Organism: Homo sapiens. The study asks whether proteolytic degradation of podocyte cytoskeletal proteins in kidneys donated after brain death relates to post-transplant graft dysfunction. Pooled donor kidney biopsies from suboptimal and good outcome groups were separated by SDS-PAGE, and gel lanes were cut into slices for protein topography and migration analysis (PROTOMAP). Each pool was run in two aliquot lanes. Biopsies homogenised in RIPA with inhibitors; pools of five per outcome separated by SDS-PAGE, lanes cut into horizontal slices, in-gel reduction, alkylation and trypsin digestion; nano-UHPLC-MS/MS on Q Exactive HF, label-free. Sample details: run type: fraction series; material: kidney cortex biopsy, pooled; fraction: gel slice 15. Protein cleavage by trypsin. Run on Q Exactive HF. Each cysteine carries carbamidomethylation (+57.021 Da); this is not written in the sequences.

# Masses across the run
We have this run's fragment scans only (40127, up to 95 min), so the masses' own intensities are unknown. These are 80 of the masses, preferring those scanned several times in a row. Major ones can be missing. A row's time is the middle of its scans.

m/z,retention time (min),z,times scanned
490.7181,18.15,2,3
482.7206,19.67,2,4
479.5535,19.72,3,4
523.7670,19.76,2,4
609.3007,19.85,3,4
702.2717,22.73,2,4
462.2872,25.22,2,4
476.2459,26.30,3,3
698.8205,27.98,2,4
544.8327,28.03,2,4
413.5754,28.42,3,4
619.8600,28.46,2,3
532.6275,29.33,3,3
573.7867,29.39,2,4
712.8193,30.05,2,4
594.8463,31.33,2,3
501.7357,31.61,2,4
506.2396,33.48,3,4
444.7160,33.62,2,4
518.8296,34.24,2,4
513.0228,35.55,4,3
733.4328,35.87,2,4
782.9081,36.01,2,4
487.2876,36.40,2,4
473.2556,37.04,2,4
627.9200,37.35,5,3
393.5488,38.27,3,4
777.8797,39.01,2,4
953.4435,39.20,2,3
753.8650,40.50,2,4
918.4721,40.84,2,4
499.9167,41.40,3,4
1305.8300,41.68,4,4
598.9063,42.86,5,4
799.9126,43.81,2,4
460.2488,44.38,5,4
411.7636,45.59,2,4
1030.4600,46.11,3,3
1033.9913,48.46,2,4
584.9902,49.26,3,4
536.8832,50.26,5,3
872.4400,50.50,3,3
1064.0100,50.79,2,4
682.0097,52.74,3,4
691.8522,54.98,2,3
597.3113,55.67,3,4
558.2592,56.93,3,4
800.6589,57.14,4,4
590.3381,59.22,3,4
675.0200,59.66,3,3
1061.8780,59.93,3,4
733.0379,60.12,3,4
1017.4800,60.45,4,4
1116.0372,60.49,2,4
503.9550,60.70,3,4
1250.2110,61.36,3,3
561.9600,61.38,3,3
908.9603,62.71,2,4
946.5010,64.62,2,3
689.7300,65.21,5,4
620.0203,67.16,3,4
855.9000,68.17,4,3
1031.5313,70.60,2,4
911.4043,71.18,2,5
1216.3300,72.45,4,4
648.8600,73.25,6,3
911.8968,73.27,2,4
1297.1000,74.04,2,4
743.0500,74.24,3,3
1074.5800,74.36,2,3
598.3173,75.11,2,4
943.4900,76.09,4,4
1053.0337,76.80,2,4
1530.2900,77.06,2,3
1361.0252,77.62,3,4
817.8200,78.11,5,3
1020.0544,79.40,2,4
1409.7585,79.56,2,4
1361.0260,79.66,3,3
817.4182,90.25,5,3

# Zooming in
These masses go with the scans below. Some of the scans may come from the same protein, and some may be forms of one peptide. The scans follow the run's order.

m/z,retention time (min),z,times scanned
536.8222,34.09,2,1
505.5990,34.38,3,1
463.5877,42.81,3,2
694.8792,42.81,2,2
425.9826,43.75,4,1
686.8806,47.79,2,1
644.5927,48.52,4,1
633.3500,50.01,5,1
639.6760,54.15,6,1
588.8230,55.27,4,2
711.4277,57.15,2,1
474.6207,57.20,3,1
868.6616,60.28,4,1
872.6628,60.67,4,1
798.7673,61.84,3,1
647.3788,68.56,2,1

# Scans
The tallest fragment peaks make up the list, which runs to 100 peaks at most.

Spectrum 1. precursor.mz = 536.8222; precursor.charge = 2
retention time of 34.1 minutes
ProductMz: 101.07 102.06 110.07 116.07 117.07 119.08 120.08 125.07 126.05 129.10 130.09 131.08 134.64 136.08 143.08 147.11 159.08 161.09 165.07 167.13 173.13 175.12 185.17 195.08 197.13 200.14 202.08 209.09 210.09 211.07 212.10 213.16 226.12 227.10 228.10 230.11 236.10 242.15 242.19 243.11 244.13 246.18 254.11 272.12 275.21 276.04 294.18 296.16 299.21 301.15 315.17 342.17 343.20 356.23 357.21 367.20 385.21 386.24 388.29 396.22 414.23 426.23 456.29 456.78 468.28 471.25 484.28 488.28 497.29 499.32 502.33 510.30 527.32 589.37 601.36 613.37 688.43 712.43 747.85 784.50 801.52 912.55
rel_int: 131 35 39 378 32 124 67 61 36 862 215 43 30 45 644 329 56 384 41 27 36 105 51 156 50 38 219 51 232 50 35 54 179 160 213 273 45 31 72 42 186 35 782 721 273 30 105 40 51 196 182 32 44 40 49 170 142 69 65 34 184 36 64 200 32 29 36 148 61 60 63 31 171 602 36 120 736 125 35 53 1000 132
Peak annotations: imm(Q) at 101.07, a1 at 116.07, y1-H2O at 129.10, y1-NH3 at 130.09, y1 at 147.11, internal-LV-CO at 185.17, internal-SN at 202.08, internal-LV at 213.16, internal-LK at 242.19, a2 at 244.13, b2-H2O at 254.11, b2 at 272.12, y2 at 275.21, internal-VSN at 301.15, internal-SNL at 315.17, internal-NLK at 356.23, a3 at 357.21, b3-H2O at 367.20, b3 at 385.21, y3 at 388.29, internal-LVSN at 414.23, y8-H2O++ at 456.29, y8-NH3++ at 456.78, b4 at 484.28, y4 at 502.33, y5 at 589.37, y6 at 688.43, y7-NH3 at 784.50, y7 at 801.52, y8-NH3 at 912.55
Call: (ac)-TQLVSNLKK, probability 0.85
Protein: Aspartate aminotransferase, mitochondrial (GOT2, P00505)

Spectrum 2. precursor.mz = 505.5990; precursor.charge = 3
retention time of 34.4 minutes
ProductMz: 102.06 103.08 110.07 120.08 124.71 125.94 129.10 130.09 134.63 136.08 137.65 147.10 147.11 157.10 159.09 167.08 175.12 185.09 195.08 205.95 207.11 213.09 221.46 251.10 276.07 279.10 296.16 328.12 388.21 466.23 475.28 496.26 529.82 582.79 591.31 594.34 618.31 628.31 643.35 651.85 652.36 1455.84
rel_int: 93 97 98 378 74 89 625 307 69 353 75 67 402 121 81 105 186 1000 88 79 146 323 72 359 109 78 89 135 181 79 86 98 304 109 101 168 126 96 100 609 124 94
Peak annotations: imm(E) at 102.06, y1-H2O at 129.10, y1-NH3 at 130.09, y1 at 147.11, a2 at 185.09, b2-H2O at 195.08, b2 at 213.09, b3 at 328.12, y4 at 475.28, y9++ at 529.82, y10++ at 594.34, b11++ at 628.31, y11-NH3++ at 643.35, y11++ at 651.85
Call: (+26)-DADEAKRVESQLK, probability 0.80
Protein: Aspartate aminotransferase, mitochondrial (GOT2, P00505), if the peptide is right

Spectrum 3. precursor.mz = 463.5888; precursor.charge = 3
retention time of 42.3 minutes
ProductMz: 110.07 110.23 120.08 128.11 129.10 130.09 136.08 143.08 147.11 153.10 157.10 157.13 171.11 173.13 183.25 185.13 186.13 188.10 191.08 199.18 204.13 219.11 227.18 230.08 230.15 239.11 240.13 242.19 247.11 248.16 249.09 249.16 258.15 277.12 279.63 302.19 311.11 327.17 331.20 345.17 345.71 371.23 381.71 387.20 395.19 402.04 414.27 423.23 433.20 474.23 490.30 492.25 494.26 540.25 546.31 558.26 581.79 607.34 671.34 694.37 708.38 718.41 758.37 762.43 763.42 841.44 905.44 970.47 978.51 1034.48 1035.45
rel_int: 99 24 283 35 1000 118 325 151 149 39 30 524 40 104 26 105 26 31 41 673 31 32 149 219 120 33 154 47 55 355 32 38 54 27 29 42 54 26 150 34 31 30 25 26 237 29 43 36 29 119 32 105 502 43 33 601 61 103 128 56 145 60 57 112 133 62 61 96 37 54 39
Peak annotations: imm(F) at 120.08, y1-H2O at 129.10, y1-NH3 at 130.09, imm(Y) at 136.08, y1 at 147.11, a2 at 199.18, b2 at 227.18, y2-H2O at 230.15, internal-KE-H2O at 240.13, internal-IK at 242.19, y2 at 248.16, internal-M(ox)T at 249.09, internal-KE at 258.15, internal-EF at 277.12, y4++ at 279.63, internal-YM(ox) at 311.11, y5-H2O++ at 327.17, y3-CH4SO at 331.20, internal-IKE at 371.23, y3 at 395.19, internal-KEFS at 492.25, y4-CH4SO at 494.26, y4-H2O at 540.25, y4 at 558.26, y9++ at 581.79, y5-CH4SO at 607.34, y5 at 671.34, b6 at 718.41, y6 at 758.37, y7-CH4SO at 841.44, y7 at 905.44, y8 at 1034.48
Call: LIKEFSIYM(ox)TK, probability 0.99
Protein: Aspartate aminotransferase, mitochondrial (GOT2, P00505)

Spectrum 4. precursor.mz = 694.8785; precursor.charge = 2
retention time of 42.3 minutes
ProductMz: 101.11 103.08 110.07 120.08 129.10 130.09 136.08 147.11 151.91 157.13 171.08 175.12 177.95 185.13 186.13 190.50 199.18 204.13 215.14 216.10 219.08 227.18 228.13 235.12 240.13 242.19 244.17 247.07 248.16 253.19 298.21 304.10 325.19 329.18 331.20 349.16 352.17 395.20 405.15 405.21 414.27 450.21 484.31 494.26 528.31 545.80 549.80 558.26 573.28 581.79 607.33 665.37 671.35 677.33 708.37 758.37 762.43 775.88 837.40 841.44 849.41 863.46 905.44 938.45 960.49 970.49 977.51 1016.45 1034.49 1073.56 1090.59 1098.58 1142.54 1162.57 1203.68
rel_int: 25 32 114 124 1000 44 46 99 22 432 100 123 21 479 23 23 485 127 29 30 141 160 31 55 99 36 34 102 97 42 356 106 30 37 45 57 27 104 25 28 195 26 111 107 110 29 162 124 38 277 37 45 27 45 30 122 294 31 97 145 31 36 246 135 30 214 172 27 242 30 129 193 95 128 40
The same neutral mass as scan 3, in a different charge state and at about the same time. Recurring here: scan 3's y2, y3, y4, y5, y6, y7, y8 and y9++.
Peak annotations: imm(K) at 101.11, imm(F) at 120.08, y1-H2O at 129.10, y1-NH3 at 130.09, imm(Y) at 136.08, y1 at 147.11, a2 at 199.18, b2 at 227.18, y2 at 248.16, y3-CH4SO at 331.20, y3 at 395.20, internal-KEF at 405.21, b4 at 484.31, y4-CH4SO at 494.26, y9-CH4SO++ at 549.80, y4 at 558.26, y9-NH3++ at 573.28, y9++ at 581.79, y5 at 671.35, y6 at 758.37, y7-CH4SO at 841.44, y7 at 905.44, y8-CH4SO at 970.49, y8 at 1034.49, y9-CH4SO at 1098.58, y9 at 1162.57
Call: LIKEFSIYM(ox)TK, probability 0.99
Protein: Aspartate aminotransferase, mitochondrial (GOT2, P00505)

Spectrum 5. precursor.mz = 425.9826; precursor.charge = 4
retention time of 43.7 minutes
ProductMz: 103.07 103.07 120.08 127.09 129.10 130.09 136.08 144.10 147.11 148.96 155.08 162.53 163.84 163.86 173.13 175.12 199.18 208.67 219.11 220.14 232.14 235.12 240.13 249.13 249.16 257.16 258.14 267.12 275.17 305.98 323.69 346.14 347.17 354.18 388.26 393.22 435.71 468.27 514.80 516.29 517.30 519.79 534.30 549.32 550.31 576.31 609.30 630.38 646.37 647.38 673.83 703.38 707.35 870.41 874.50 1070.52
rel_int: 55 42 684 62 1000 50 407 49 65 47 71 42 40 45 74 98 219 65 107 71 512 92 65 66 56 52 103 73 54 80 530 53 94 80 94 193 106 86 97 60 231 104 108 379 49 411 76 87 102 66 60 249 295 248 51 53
Relative to scan 3, the neutral mass is about 312.16 Da heavier. Moved by the same mass, divided by the ion's charge: that scan's y3 to 707.35 (y6 here), y4 to 870.41 (y7 here), y4++ to 435.71 (y7++ here), y6 to 1070.52 (y9 here).
Peak annotations: imm(F) at 120.08, imm(Y) at 136.08, y1 at 175.12, a2 at 199.18, y2 at 232.14, y3 at 347.17, y6++ at 354.18, y7++ at 435.71, y5 at 576.31, y10++ at 609.30, y11++ at 673.83, y6 at 707.35, y7 at 870.41, y9 at 1070.52
Call: LIKEFSIYMTKDGR, probability 0.99
Protein: Aspartate aminotransferase, mitochondrial (GOT2, P00505)

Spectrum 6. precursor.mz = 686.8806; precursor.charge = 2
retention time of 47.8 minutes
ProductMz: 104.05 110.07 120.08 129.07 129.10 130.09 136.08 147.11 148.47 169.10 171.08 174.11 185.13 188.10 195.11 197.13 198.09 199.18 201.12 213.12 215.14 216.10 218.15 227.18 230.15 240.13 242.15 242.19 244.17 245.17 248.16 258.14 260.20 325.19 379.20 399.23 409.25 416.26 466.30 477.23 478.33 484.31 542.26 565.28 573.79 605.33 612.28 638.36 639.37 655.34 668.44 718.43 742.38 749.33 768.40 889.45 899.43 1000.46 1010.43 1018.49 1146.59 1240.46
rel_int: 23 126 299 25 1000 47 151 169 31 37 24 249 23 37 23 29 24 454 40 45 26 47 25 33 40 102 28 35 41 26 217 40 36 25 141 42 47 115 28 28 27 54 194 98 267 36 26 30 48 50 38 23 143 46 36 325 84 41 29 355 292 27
Against scan 4, the neutral mass is about 16.00 Da lighter. Recurring here: that scan's b2, b4, y1 and y2. Shifted by that mass: scan 4's y3 to 379.20, y4 to 542.26, y5 to 655.34, y6 to 742.38, y7 to 889.45.
Peak annotations: imm(M) at 104.05, imm(F) at 120.08, y1-H2O at 129.10, y1-NH3 at 130.09, imm(Y) at 136.08, y1 at 147.11, a2 at 199.18, internal-SI at 201.12, b2 at 227.18, y2-H2O at 230.15, internal-KE-H2O at 240.13, internal-IK at 242.19, y2 at 248.16, internal-KE at 258.14, y3 at 379.20, b7++ at 416.26, b4-H2O at 466.30, internal-EFSI at 477.23, b4 at 484.31, y4 at 542.26, y9-NH3++ at 565.28, y9++ at 573.79, y5 at 655.34, b6 at 718.43, y6 at 742.38, y7 at 889.45, y8-H2O at 1000.46, y8 at 1018.49, y9 at 1146.59
Call: LIKEFSIYMTK, probability 0.99
Protein: Aspartate aminotransferase, mitochondrial (GOT2, P00505)

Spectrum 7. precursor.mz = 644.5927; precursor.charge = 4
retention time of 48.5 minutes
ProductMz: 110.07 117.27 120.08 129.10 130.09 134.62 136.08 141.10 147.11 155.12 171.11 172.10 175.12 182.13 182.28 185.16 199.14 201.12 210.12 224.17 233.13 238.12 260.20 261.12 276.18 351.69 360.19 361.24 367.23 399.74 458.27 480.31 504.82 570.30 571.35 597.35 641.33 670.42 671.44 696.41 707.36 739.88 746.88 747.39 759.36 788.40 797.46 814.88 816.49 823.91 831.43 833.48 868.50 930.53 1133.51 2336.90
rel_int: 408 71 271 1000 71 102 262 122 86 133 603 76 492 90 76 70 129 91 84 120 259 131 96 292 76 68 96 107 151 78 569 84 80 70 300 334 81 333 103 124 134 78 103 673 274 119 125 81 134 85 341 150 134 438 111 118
Peak annotations: imm(Y) at 136.08, b1 at 155.12, y1 at 175.12, internal-PYV at 360.19, y4 at 458.27, b5 at 570.30, y5 at 571.35, y6 at 670.42, b14++ at 759.36, b15-NH3++ at 814.88, y7 at 833.48, y8 at 930.53
Call: (+26)-KMNLGVGAYRDDNGKPYVLPSVR, probability 0.25
Protein: Aspartate aminotransferase, mitochondrial (GOT2, P00505), if the peptide is right

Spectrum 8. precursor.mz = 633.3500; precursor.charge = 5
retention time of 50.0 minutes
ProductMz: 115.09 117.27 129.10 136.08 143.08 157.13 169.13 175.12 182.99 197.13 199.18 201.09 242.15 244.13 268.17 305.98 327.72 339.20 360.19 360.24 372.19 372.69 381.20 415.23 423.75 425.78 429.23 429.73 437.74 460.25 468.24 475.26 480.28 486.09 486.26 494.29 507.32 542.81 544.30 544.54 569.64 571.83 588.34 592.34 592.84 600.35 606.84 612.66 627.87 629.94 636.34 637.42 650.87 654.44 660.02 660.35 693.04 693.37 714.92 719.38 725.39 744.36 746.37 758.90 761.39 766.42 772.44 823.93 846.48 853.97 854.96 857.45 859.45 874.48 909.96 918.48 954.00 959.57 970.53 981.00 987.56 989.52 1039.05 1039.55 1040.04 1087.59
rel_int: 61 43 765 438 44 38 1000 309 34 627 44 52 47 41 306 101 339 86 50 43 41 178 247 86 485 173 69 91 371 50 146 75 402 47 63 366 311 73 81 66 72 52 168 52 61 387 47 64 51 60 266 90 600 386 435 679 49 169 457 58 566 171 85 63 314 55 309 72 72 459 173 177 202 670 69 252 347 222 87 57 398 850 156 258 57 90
Peak annotations: -
Call: no confident match

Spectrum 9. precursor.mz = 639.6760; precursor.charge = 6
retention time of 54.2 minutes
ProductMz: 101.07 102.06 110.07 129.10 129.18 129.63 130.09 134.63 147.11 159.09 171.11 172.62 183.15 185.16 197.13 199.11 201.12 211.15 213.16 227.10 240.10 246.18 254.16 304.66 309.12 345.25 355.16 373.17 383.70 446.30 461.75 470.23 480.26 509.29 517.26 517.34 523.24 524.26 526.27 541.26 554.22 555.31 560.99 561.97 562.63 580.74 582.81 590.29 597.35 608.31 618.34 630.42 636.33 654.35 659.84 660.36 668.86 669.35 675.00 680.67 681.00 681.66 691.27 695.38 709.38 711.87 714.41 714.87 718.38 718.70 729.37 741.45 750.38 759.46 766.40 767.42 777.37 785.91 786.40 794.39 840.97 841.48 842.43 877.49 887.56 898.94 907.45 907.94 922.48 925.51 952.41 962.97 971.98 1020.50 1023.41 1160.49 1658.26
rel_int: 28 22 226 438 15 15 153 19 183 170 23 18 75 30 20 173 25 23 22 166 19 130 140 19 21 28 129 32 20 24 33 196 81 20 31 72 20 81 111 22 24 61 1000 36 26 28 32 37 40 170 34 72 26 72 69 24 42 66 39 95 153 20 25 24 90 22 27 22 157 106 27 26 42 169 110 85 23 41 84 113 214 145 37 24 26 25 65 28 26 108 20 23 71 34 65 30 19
Peak annotations: imm(Q) at 101.07, imm(E) at 102.06, imm(H) at 110.07, y1-H2O at 129.10, y1-NH3 at 130.09, y1 at 147.11, imm(W) at 159.09, internal-PT-CO at 171.11, a2 at 183.15, internal-VL-CO at 185.16, internal-PT at 199.11, internal-TV at 201.12, b2 at 211.15, internal-VL at 213.16, internal-PE at 227.10, y2 at 246.18, internal-PR at 254.16, y3 at 345.25, internal-TGVD at 373.17, y4 at 446.30, internal-PTGVD at 470.23, internal-PRPE at 480.26, y5 at 517.34, internal-PEQSV at 541.26, y14+++ at 560.99, b15+++ at 561.97, internal-PRPEQ at 608.31, y6 at 630.42, b6-H2O at 636.33, b6 at 654.35, y12++ at 714.41, b20+++ at 718.38, y7-H2O at 741.45, y7 at 759.46, b7 at 767.42, internal-PRPEQW at 794.39, y14++ at 840.97, b15++ at 842.43, y8 at 887.56
Call: IPEQSVLLLHACAHNPTGVDPRPEQWKEIATVVK, probability 0.90
Protein: Aspartate aminotransferase, mitochondrial (GOT2, P00505)

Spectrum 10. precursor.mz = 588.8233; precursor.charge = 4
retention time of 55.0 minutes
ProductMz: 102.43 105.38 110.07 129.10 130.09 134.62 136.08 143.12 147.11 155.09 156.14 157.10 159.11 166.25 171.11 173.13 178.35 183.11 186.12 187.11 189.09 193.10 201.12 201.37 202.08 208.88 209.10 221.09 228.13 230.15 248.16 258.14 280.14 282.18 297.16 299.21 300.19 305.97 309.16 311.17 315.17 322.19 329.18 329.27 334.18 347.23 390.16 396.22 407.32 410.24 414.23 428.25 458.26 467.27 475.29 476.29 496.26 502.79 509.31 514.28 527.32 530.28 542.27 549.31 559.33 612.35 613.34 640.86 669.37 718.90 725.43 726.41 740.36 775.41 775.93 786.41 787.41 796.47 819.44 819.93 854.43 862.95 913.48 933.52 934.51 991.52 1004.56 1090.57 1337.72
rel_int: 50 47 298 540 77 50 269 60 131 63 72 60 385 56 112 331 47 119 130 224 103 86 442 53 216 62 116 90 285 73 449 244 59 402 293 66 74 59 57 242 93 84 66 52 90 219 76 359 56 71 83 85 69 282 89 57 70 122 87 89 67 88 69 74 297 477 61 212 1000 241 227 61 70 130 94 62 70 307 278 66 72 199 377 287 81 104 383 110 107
Peak annotations: imm(H) at 110.07, y1-H2O at 129.10, y1-NH3 at 130.09, imm(Y) at 136.08, internal-VA-CO at 143.12, y1 at 147.11, internal-GV at 157.10, internal-SV-CO at 159.11, internal-VA at 171.11, a2 at 173.13, b2-H2O at 183.11, internal-SV at 187.11, internal-TS at 189.09, internal-GY-CO at 193.10, b2 at 201.12, internal-SN at 202.08, internal-AH at 209.10, internal-GY at 221.09, internal-QV at 228.13, y2-H2O at 230.15, y2 at 248.16, internal-SVA at 258.14, internal-AHA at 280.14, b3-H2O at 282.18, b3 at 300.19, internal-QVT-H2O at 311.17, internal-SVAG at 315.17, internal-LAH at 322.19, internal-QVT at 329.18, internal-GYL at 334.18, y3 at 347.23, internal-TSSN at 390.16, b5-H2O at 410.24, b5 at 428.25, y4-NH3 at 458.26, y8++ at 467.27, y4 at 475.29, y9++ at 502.79, b6-H2O at 509.31, b6 at 527.32, y10++ at 559.33, y5 at 612.35, y11++ at 640.86, y12++ at 669.37, y13++ at 718.90, y6 at 725.43, y14++ at 775.93, y7 at 796.47, y15++ at 819.44, y16-NH3++ at 854.43, y16++ at 862.95, y17++ at 913.48, y8 at 933.52, y19++ at 991.52, y9 at 1004.56, y12 at 1337.72
Call: ISVAGVTSSNVGYLAHAIHQVTK, probability 0.99
Protein: Aspartate aminotransferase, mitochondrial (GOT2, P00505)

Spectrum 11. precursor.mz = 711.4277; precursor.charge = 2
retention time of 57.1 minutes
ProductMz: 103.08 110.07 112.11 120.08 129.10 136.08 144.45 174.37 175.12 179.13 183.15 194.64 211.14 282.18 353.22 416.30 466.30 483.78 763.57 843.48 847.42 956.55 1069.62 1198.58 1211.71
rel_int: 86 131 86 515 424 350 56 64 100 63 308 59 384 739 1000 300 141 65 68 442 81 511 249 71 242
Peak annotations: a1 at 112.11, y1-H2O at 129.10, a2 at 183.15, b2 at 211.14, b3 at 282.18, b4 at 353.22, y3 at 416.30, b5 at 466.30, y7 at 843.48, y8 at 956.55, y9 at 1069.62, y11 at 1211.71
Call: (+26)-IAAAILNTPDLRK, probability 0.85
Protein: Aspartate aminotransferase, mitochondrial (GOT2, P00505)

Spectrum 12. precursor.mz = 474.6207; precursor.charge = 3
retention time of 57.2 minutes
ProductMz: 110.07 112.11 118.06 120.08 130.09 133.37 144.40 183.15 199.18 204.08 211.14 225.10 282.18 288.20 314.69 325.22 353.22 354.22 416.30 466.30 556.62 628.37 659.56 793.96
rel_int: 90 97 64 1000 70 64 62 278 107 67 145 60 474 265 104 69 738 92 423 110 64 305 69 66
The same neutral mass as scan 11, in a different charge state and at about the same time. Shared peaks include scan 11's b2, b3, b4, b5 and y3.
Peak annotations: a1 at 112.11, y1-NH3 at 130.09, a2 at 183.15, b2 at 211.14, b3 at 282.18, y5++ at 314.69, a4 at 325.22, b4 at 353.22, y3 at 416.30, b5 at 466.30, y5 at 628.37
Call: (+26)-IAAAILNTPDLRK, probability 0.90
Protein: Aspartate aminotransferase, mitochondrial (GOT2, P00505)

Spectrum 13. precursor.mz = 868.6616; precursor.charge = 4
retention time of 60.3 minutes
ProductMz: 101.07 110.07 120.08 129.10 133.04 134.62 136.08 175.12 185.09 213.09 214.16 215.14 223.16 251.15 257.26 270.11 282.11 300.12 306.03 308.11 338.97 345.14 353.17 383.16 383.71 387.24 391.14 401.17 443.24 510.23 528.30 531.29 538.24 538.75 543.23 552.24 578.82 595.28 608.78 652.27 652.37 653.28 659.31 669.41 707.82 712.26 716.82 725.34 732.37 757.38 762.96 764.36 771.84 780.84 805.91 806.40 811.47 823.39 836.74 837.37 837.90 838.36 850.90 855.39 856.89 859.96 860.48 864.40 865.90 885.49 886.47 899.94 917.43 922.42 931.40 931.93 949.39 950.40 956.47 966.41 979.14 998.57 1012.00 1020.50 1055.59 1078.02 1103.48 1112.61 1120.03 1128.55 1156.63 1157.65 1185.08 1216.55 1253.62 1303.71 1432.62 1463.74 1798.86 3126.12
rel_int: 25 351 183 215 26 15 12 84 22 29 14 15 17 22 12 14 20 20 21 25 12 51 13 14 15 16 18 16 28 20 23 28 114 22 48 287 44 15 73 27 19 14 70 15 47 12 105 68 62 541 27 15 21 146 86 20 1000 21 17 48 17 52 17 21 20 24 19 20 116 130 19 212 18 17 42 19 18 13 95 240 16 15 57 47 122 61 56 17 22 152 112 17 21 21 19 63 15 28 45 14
Peak annotations: imm(Q) at 101.07, imm(H) at 110.07, imm(F) at 120.08, imm(C(cam)) at 133.04, y1 at 175.12, a2 at 185.09, b2 at 213.09, internal-IT at 215.14, internal-HI-CO at 223.16, internal-HI at 251.15, b3-H2O at 282.11, b3 at 300.12, internal-FC at 308.11, internal-TDQ at 345.14, b4-H2O at 383.16, b4 at 401.17, y7++ at 443.24, y9++ at 528.30, y4 at 531.29, b9-H2O++ at 543.23, b9++ at 552.24, y10++ at 578.82, b10++ at 608.78, b6 at 652.27, b11++ at 659.31, b12-H2O++ at 707.82, b12++ at 716.82, y12++ at 732.37, y6 at 757.38, b13-H2O++ at 771.84, b13++ at 780.84, y13++ at 805.91, b7 at 838.36, b15-H2O++ at 856.89, precursor-NH3++++ at 864.40, b15++ at 865.90, y7 at 885.49, y15++ at 899.94, b16-H2O++ at 922.42, b16++ at 931.40, b8-NH3 at 949.39, y16++ at 956.47, b8 at 966.41, y8 at 998.57, y17-NH3++ at 1012.00, y17++ at 1020.50, y9 at 1055.59, y18++ at 1078.02, b9 at 1103.48, y19-NH3++ at 1120.03, y19++ at 1128.55, y10 at 1156.63, y20++ at 1185.08, b10 at 1216.55, y21++ at 1253.62, y11 at 1303.71, b12 at 1432.62, y12 at 1463.74, y15 at 1798.86
Call: (+26)-EGSTHNWQHITDQIGMFCFTGLKPEQVER, probability 0.85
Protein: Aspartate aminotransferase, mitochondrial (GOT2, P00505)

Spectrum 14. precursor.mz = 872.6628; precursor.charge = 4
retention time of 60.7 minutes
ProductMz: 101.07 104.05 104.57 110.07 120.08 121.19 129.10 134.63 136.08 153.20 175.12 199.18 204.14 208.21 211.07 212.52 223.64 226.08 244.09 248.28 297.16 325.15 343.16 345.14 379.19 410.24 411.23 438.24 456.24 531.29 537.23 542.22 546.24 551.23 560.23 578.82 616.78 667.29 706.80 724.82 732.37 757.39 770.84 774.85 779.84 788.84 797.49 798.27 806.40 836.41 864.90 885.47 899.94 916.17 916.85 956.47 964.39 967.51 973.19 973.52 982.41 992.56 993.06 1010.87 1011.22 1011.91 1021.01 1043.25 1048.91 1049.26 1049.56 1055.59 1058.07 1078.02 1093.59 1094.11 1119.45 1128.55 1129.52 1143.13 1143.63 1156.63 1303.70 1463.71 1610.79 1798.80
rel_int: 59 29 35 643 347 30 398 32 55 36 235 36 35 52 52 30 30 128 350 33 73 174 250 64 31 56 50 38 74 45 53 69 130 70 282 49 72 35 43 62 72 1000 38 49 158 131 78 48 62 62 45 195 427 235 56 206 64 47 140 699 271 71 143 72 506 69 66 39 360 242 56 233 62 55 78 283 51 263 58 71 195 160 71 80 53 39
Peak annotations: imm(Q) at 101.07, imm(M) at 104.05, imm(H) at 110.07, imm(F) at 120.08, y1 at 175.12, b2-H2O at 211.07, internal-DQ at 244.09, internal-TDQ at 345.14, y6++ at 379.19, y4 at 531.29, b9-H2O++ at 551.23, b9++ at 560.23, y10++ at 578.82, b10++ at 616.78, b11++ at 667.29, b12++ at 724.82, y12++ at 732.37, y6 at 757.39, b13-H2O++ at 779.84, b13++ at 788.84, b15-H2O++ at 864.90, y7 at 885.47, y15++ at 899.94, y16++ at 956.47, b8-H2O at 964.39, b8 at 982.41, y9 at 1055.59, y18++ at 1078.02, b9 at 1119.45, y19++ at 1128.55, y10 at 1156.63, y11 at 1303.70, y12 at 1463.71, y13 at 1610.79
Call: (ac)-EGSTHNWQHITDQIGMFCFTGLKPEQVER, probability 0.45
Protein: Aspartate aminotransferase, mitochondrial (GOT2, P00505), if the peptide is right

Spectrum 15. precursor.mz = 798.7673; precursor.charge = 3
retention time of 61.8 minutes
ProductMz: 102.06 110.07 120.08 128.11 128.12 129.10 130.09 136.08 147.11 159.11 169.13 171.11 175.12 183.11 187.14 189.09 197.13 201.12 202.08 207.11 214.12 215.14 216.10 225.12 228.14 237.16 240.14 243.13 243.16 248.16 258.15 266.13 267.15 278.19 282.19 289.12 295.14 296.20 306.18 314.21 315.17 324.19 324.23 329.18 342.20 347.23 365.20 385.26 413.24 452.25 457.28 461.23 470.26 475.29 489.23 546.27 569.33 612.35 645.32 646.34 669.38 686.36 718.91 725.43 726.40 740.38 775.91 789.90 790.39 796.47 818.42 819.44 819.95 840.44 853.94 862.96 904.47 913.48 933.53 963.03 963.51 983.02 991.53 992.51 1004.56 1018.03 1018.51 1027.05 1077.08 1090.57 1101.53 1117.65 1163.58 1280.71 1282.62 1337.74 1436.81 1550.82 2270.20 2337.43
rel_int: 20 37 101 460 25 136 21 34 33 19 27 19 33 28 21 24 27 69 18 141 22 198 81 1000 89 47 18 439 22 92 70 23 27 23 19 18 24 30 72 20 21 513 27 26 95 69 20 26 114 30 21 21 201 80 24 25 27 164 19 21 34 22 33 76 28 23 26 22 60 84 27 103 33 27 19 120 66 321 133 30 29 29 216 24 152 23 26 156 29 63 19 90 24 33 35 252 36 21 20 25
Relative to scan 10, the neutral mass is about 42.02 Da heavier. The peaks in common include that scan's y9, y12, y12++, y13++, y15++, y16++, y17++ and y19++. Moved by the same mass: that scan's b2 to 243.13, b3 to 342.20, b5 to 470.26, b6 to 569.33.
Peak annotations: imm(H) at 110.07, a1 at 128.11, y1-H2O at 129.10, y1-NH3 at 130.09, imm(Y) at 136.08, y1 at 147.11, internal-VA at 171.11, internal-VT-H2O at 183.11, internal-TS at 189.09, internal-VT at 201.12, internal-SN at 202.08, internal-NV at 214.12, a2 at 215.14, b2-H2O at 225.12, internal-QV at 228.14, internal-SVA-H2O at 240.14, b2 at 243.13, y2 at 248.16, internal-SVA at 258.15, internal-HQ at 266.13, internal-SSN at 289.12, a3 at 314.21, internal-SVAG at 315.17, b3-H2O at 324.19, internal-QVT at 329.18, b3 at 342.20, y3 at 347.23, internal-HQV at 365.20, b4 at 413.24, b5-H2O at 452.25, y4-H2O at 457.28, b5 at 470.26, y4 at 475.29, b6 at 569.33, y5 at 612.35, y12++ at 669.38, y13++ at 718.91, y6 at 725.43, y7 at 796.47, y15++ at 819.44, y16++ at 862.96, y17-H2O++ at 904.47, y17++ at 913.48, y8 at 933.53, y18++ at 963.03, y19-NH3++ at 983.02, y19++ at 991.53, y9 at 1004.56, y20-H2O++ at 1018.03, y20++ at 1027.05, y10 at 1117.65, y11 at 1280.71, y12 at 1337.74, y13 at 1436.81
Call: (ac)-ISVAGVTSSNVGYLAHAIHQVTK, probability 0.85
Protein: Aspartate aminotransferase, mitochondrial (GOT2, P00505)

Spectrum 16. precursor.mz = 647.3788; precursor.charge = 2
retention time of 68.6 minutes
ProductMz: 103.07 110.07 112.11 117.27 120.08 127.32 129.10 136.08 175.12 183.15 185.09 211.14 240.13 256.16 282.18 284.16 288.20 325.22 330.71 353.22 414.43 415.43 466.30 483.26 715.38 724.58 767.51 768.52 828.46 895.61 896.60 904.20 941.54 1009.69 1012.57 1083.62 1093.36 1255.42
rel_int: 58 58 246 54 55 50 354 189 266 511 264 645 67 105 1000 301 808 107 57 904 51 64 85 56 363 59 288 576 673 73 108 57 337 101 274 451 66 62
Against scan 12, this peptide measures about 128.10 Da lighter. The peaks in common include that scan's b2, b3, b4 and b5. Shifted by that mass: scan 12's y3 to 288.20 (y2 here).
Peak annotations: a1 at 112.11, y1 at 175.12, a2 at 183.15, b2 at 211.14, internal-AAI at 256.16, b3 at 282.18, y2 at 288.20, a4 at 325.22, b4 at 353.22, b5 at 466.30, y4-NH3 at 483.26, y6 at 715.38, y7 at 828.46, y8 at 941.54, y9 at 1012.57, y10 at 1083.62
Call: (+26)-IAAAILNTPDLR, probability 0.85
Protein: Aspartate aminotransferase, mitochondrial (GOT2, P00505)

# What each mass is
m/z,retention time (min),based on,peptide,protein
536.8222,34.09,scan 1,(ac)-TQLVSNLKK,GOT2
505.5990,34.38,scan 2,(+26)-DADEAKRVESQLK (uncertain),"GOT2, if the peptide is right"
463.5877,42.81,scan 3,LIKEFSIYM(ox)TK,GOT2
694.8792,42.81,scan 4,LIKEFSIYM(ox)TK,GOT2
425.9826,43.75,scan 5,LIKEFSIYMTKDGR,GOT2
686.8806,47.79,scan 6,LIKEFSIYMTK,GOT2
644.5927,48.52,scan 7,(+26)-KMNLGVGAYRDDNGKPYVLPSVR (only a guess),"GOT2, if the peptide is right"
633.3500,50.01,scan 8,unknown,-
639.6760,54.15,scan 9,IPEQSVLLLHACAHNPTGVDPRPEQWKEIATVVK,GOT2
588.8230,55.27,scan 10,ISVAGVTSSNVGYLAHAIHQVTK,GOT2
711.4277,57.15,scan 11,(+26)-IAAAILNTPDLRK,GOT2
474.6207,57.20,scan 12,(+26)-IAAAILNTPDLRK,GOT2
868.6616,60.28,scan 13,(+26)-EGSTHNWQHITDQIGMFCFTGLKPEQVER,GOT2
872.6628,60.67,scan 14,(ac)-EGSTHNWQHITDQIGMFCFTGLKPEQVER (only a guess),"GOT2, if the peptide is right"
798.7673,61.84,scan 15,(ac)-ISVAGVTSSNVGYLAHAIHQVTK,GOT2
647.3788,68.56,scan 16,(+26)-IAAAILNTPDLR,GOT2

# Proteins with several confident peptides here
- Scans 1, 3, 4, 5, 6, 9, 10, 11, 12, 13, 15 and 16: 8 peptides of Aspartate aminotransferase, mitochondrial (GOT2, P00505). These scans cover residues 201-234, 326-338 and 356-430 of its 430 residues. Scans 2, 7 and 14 may belong here too.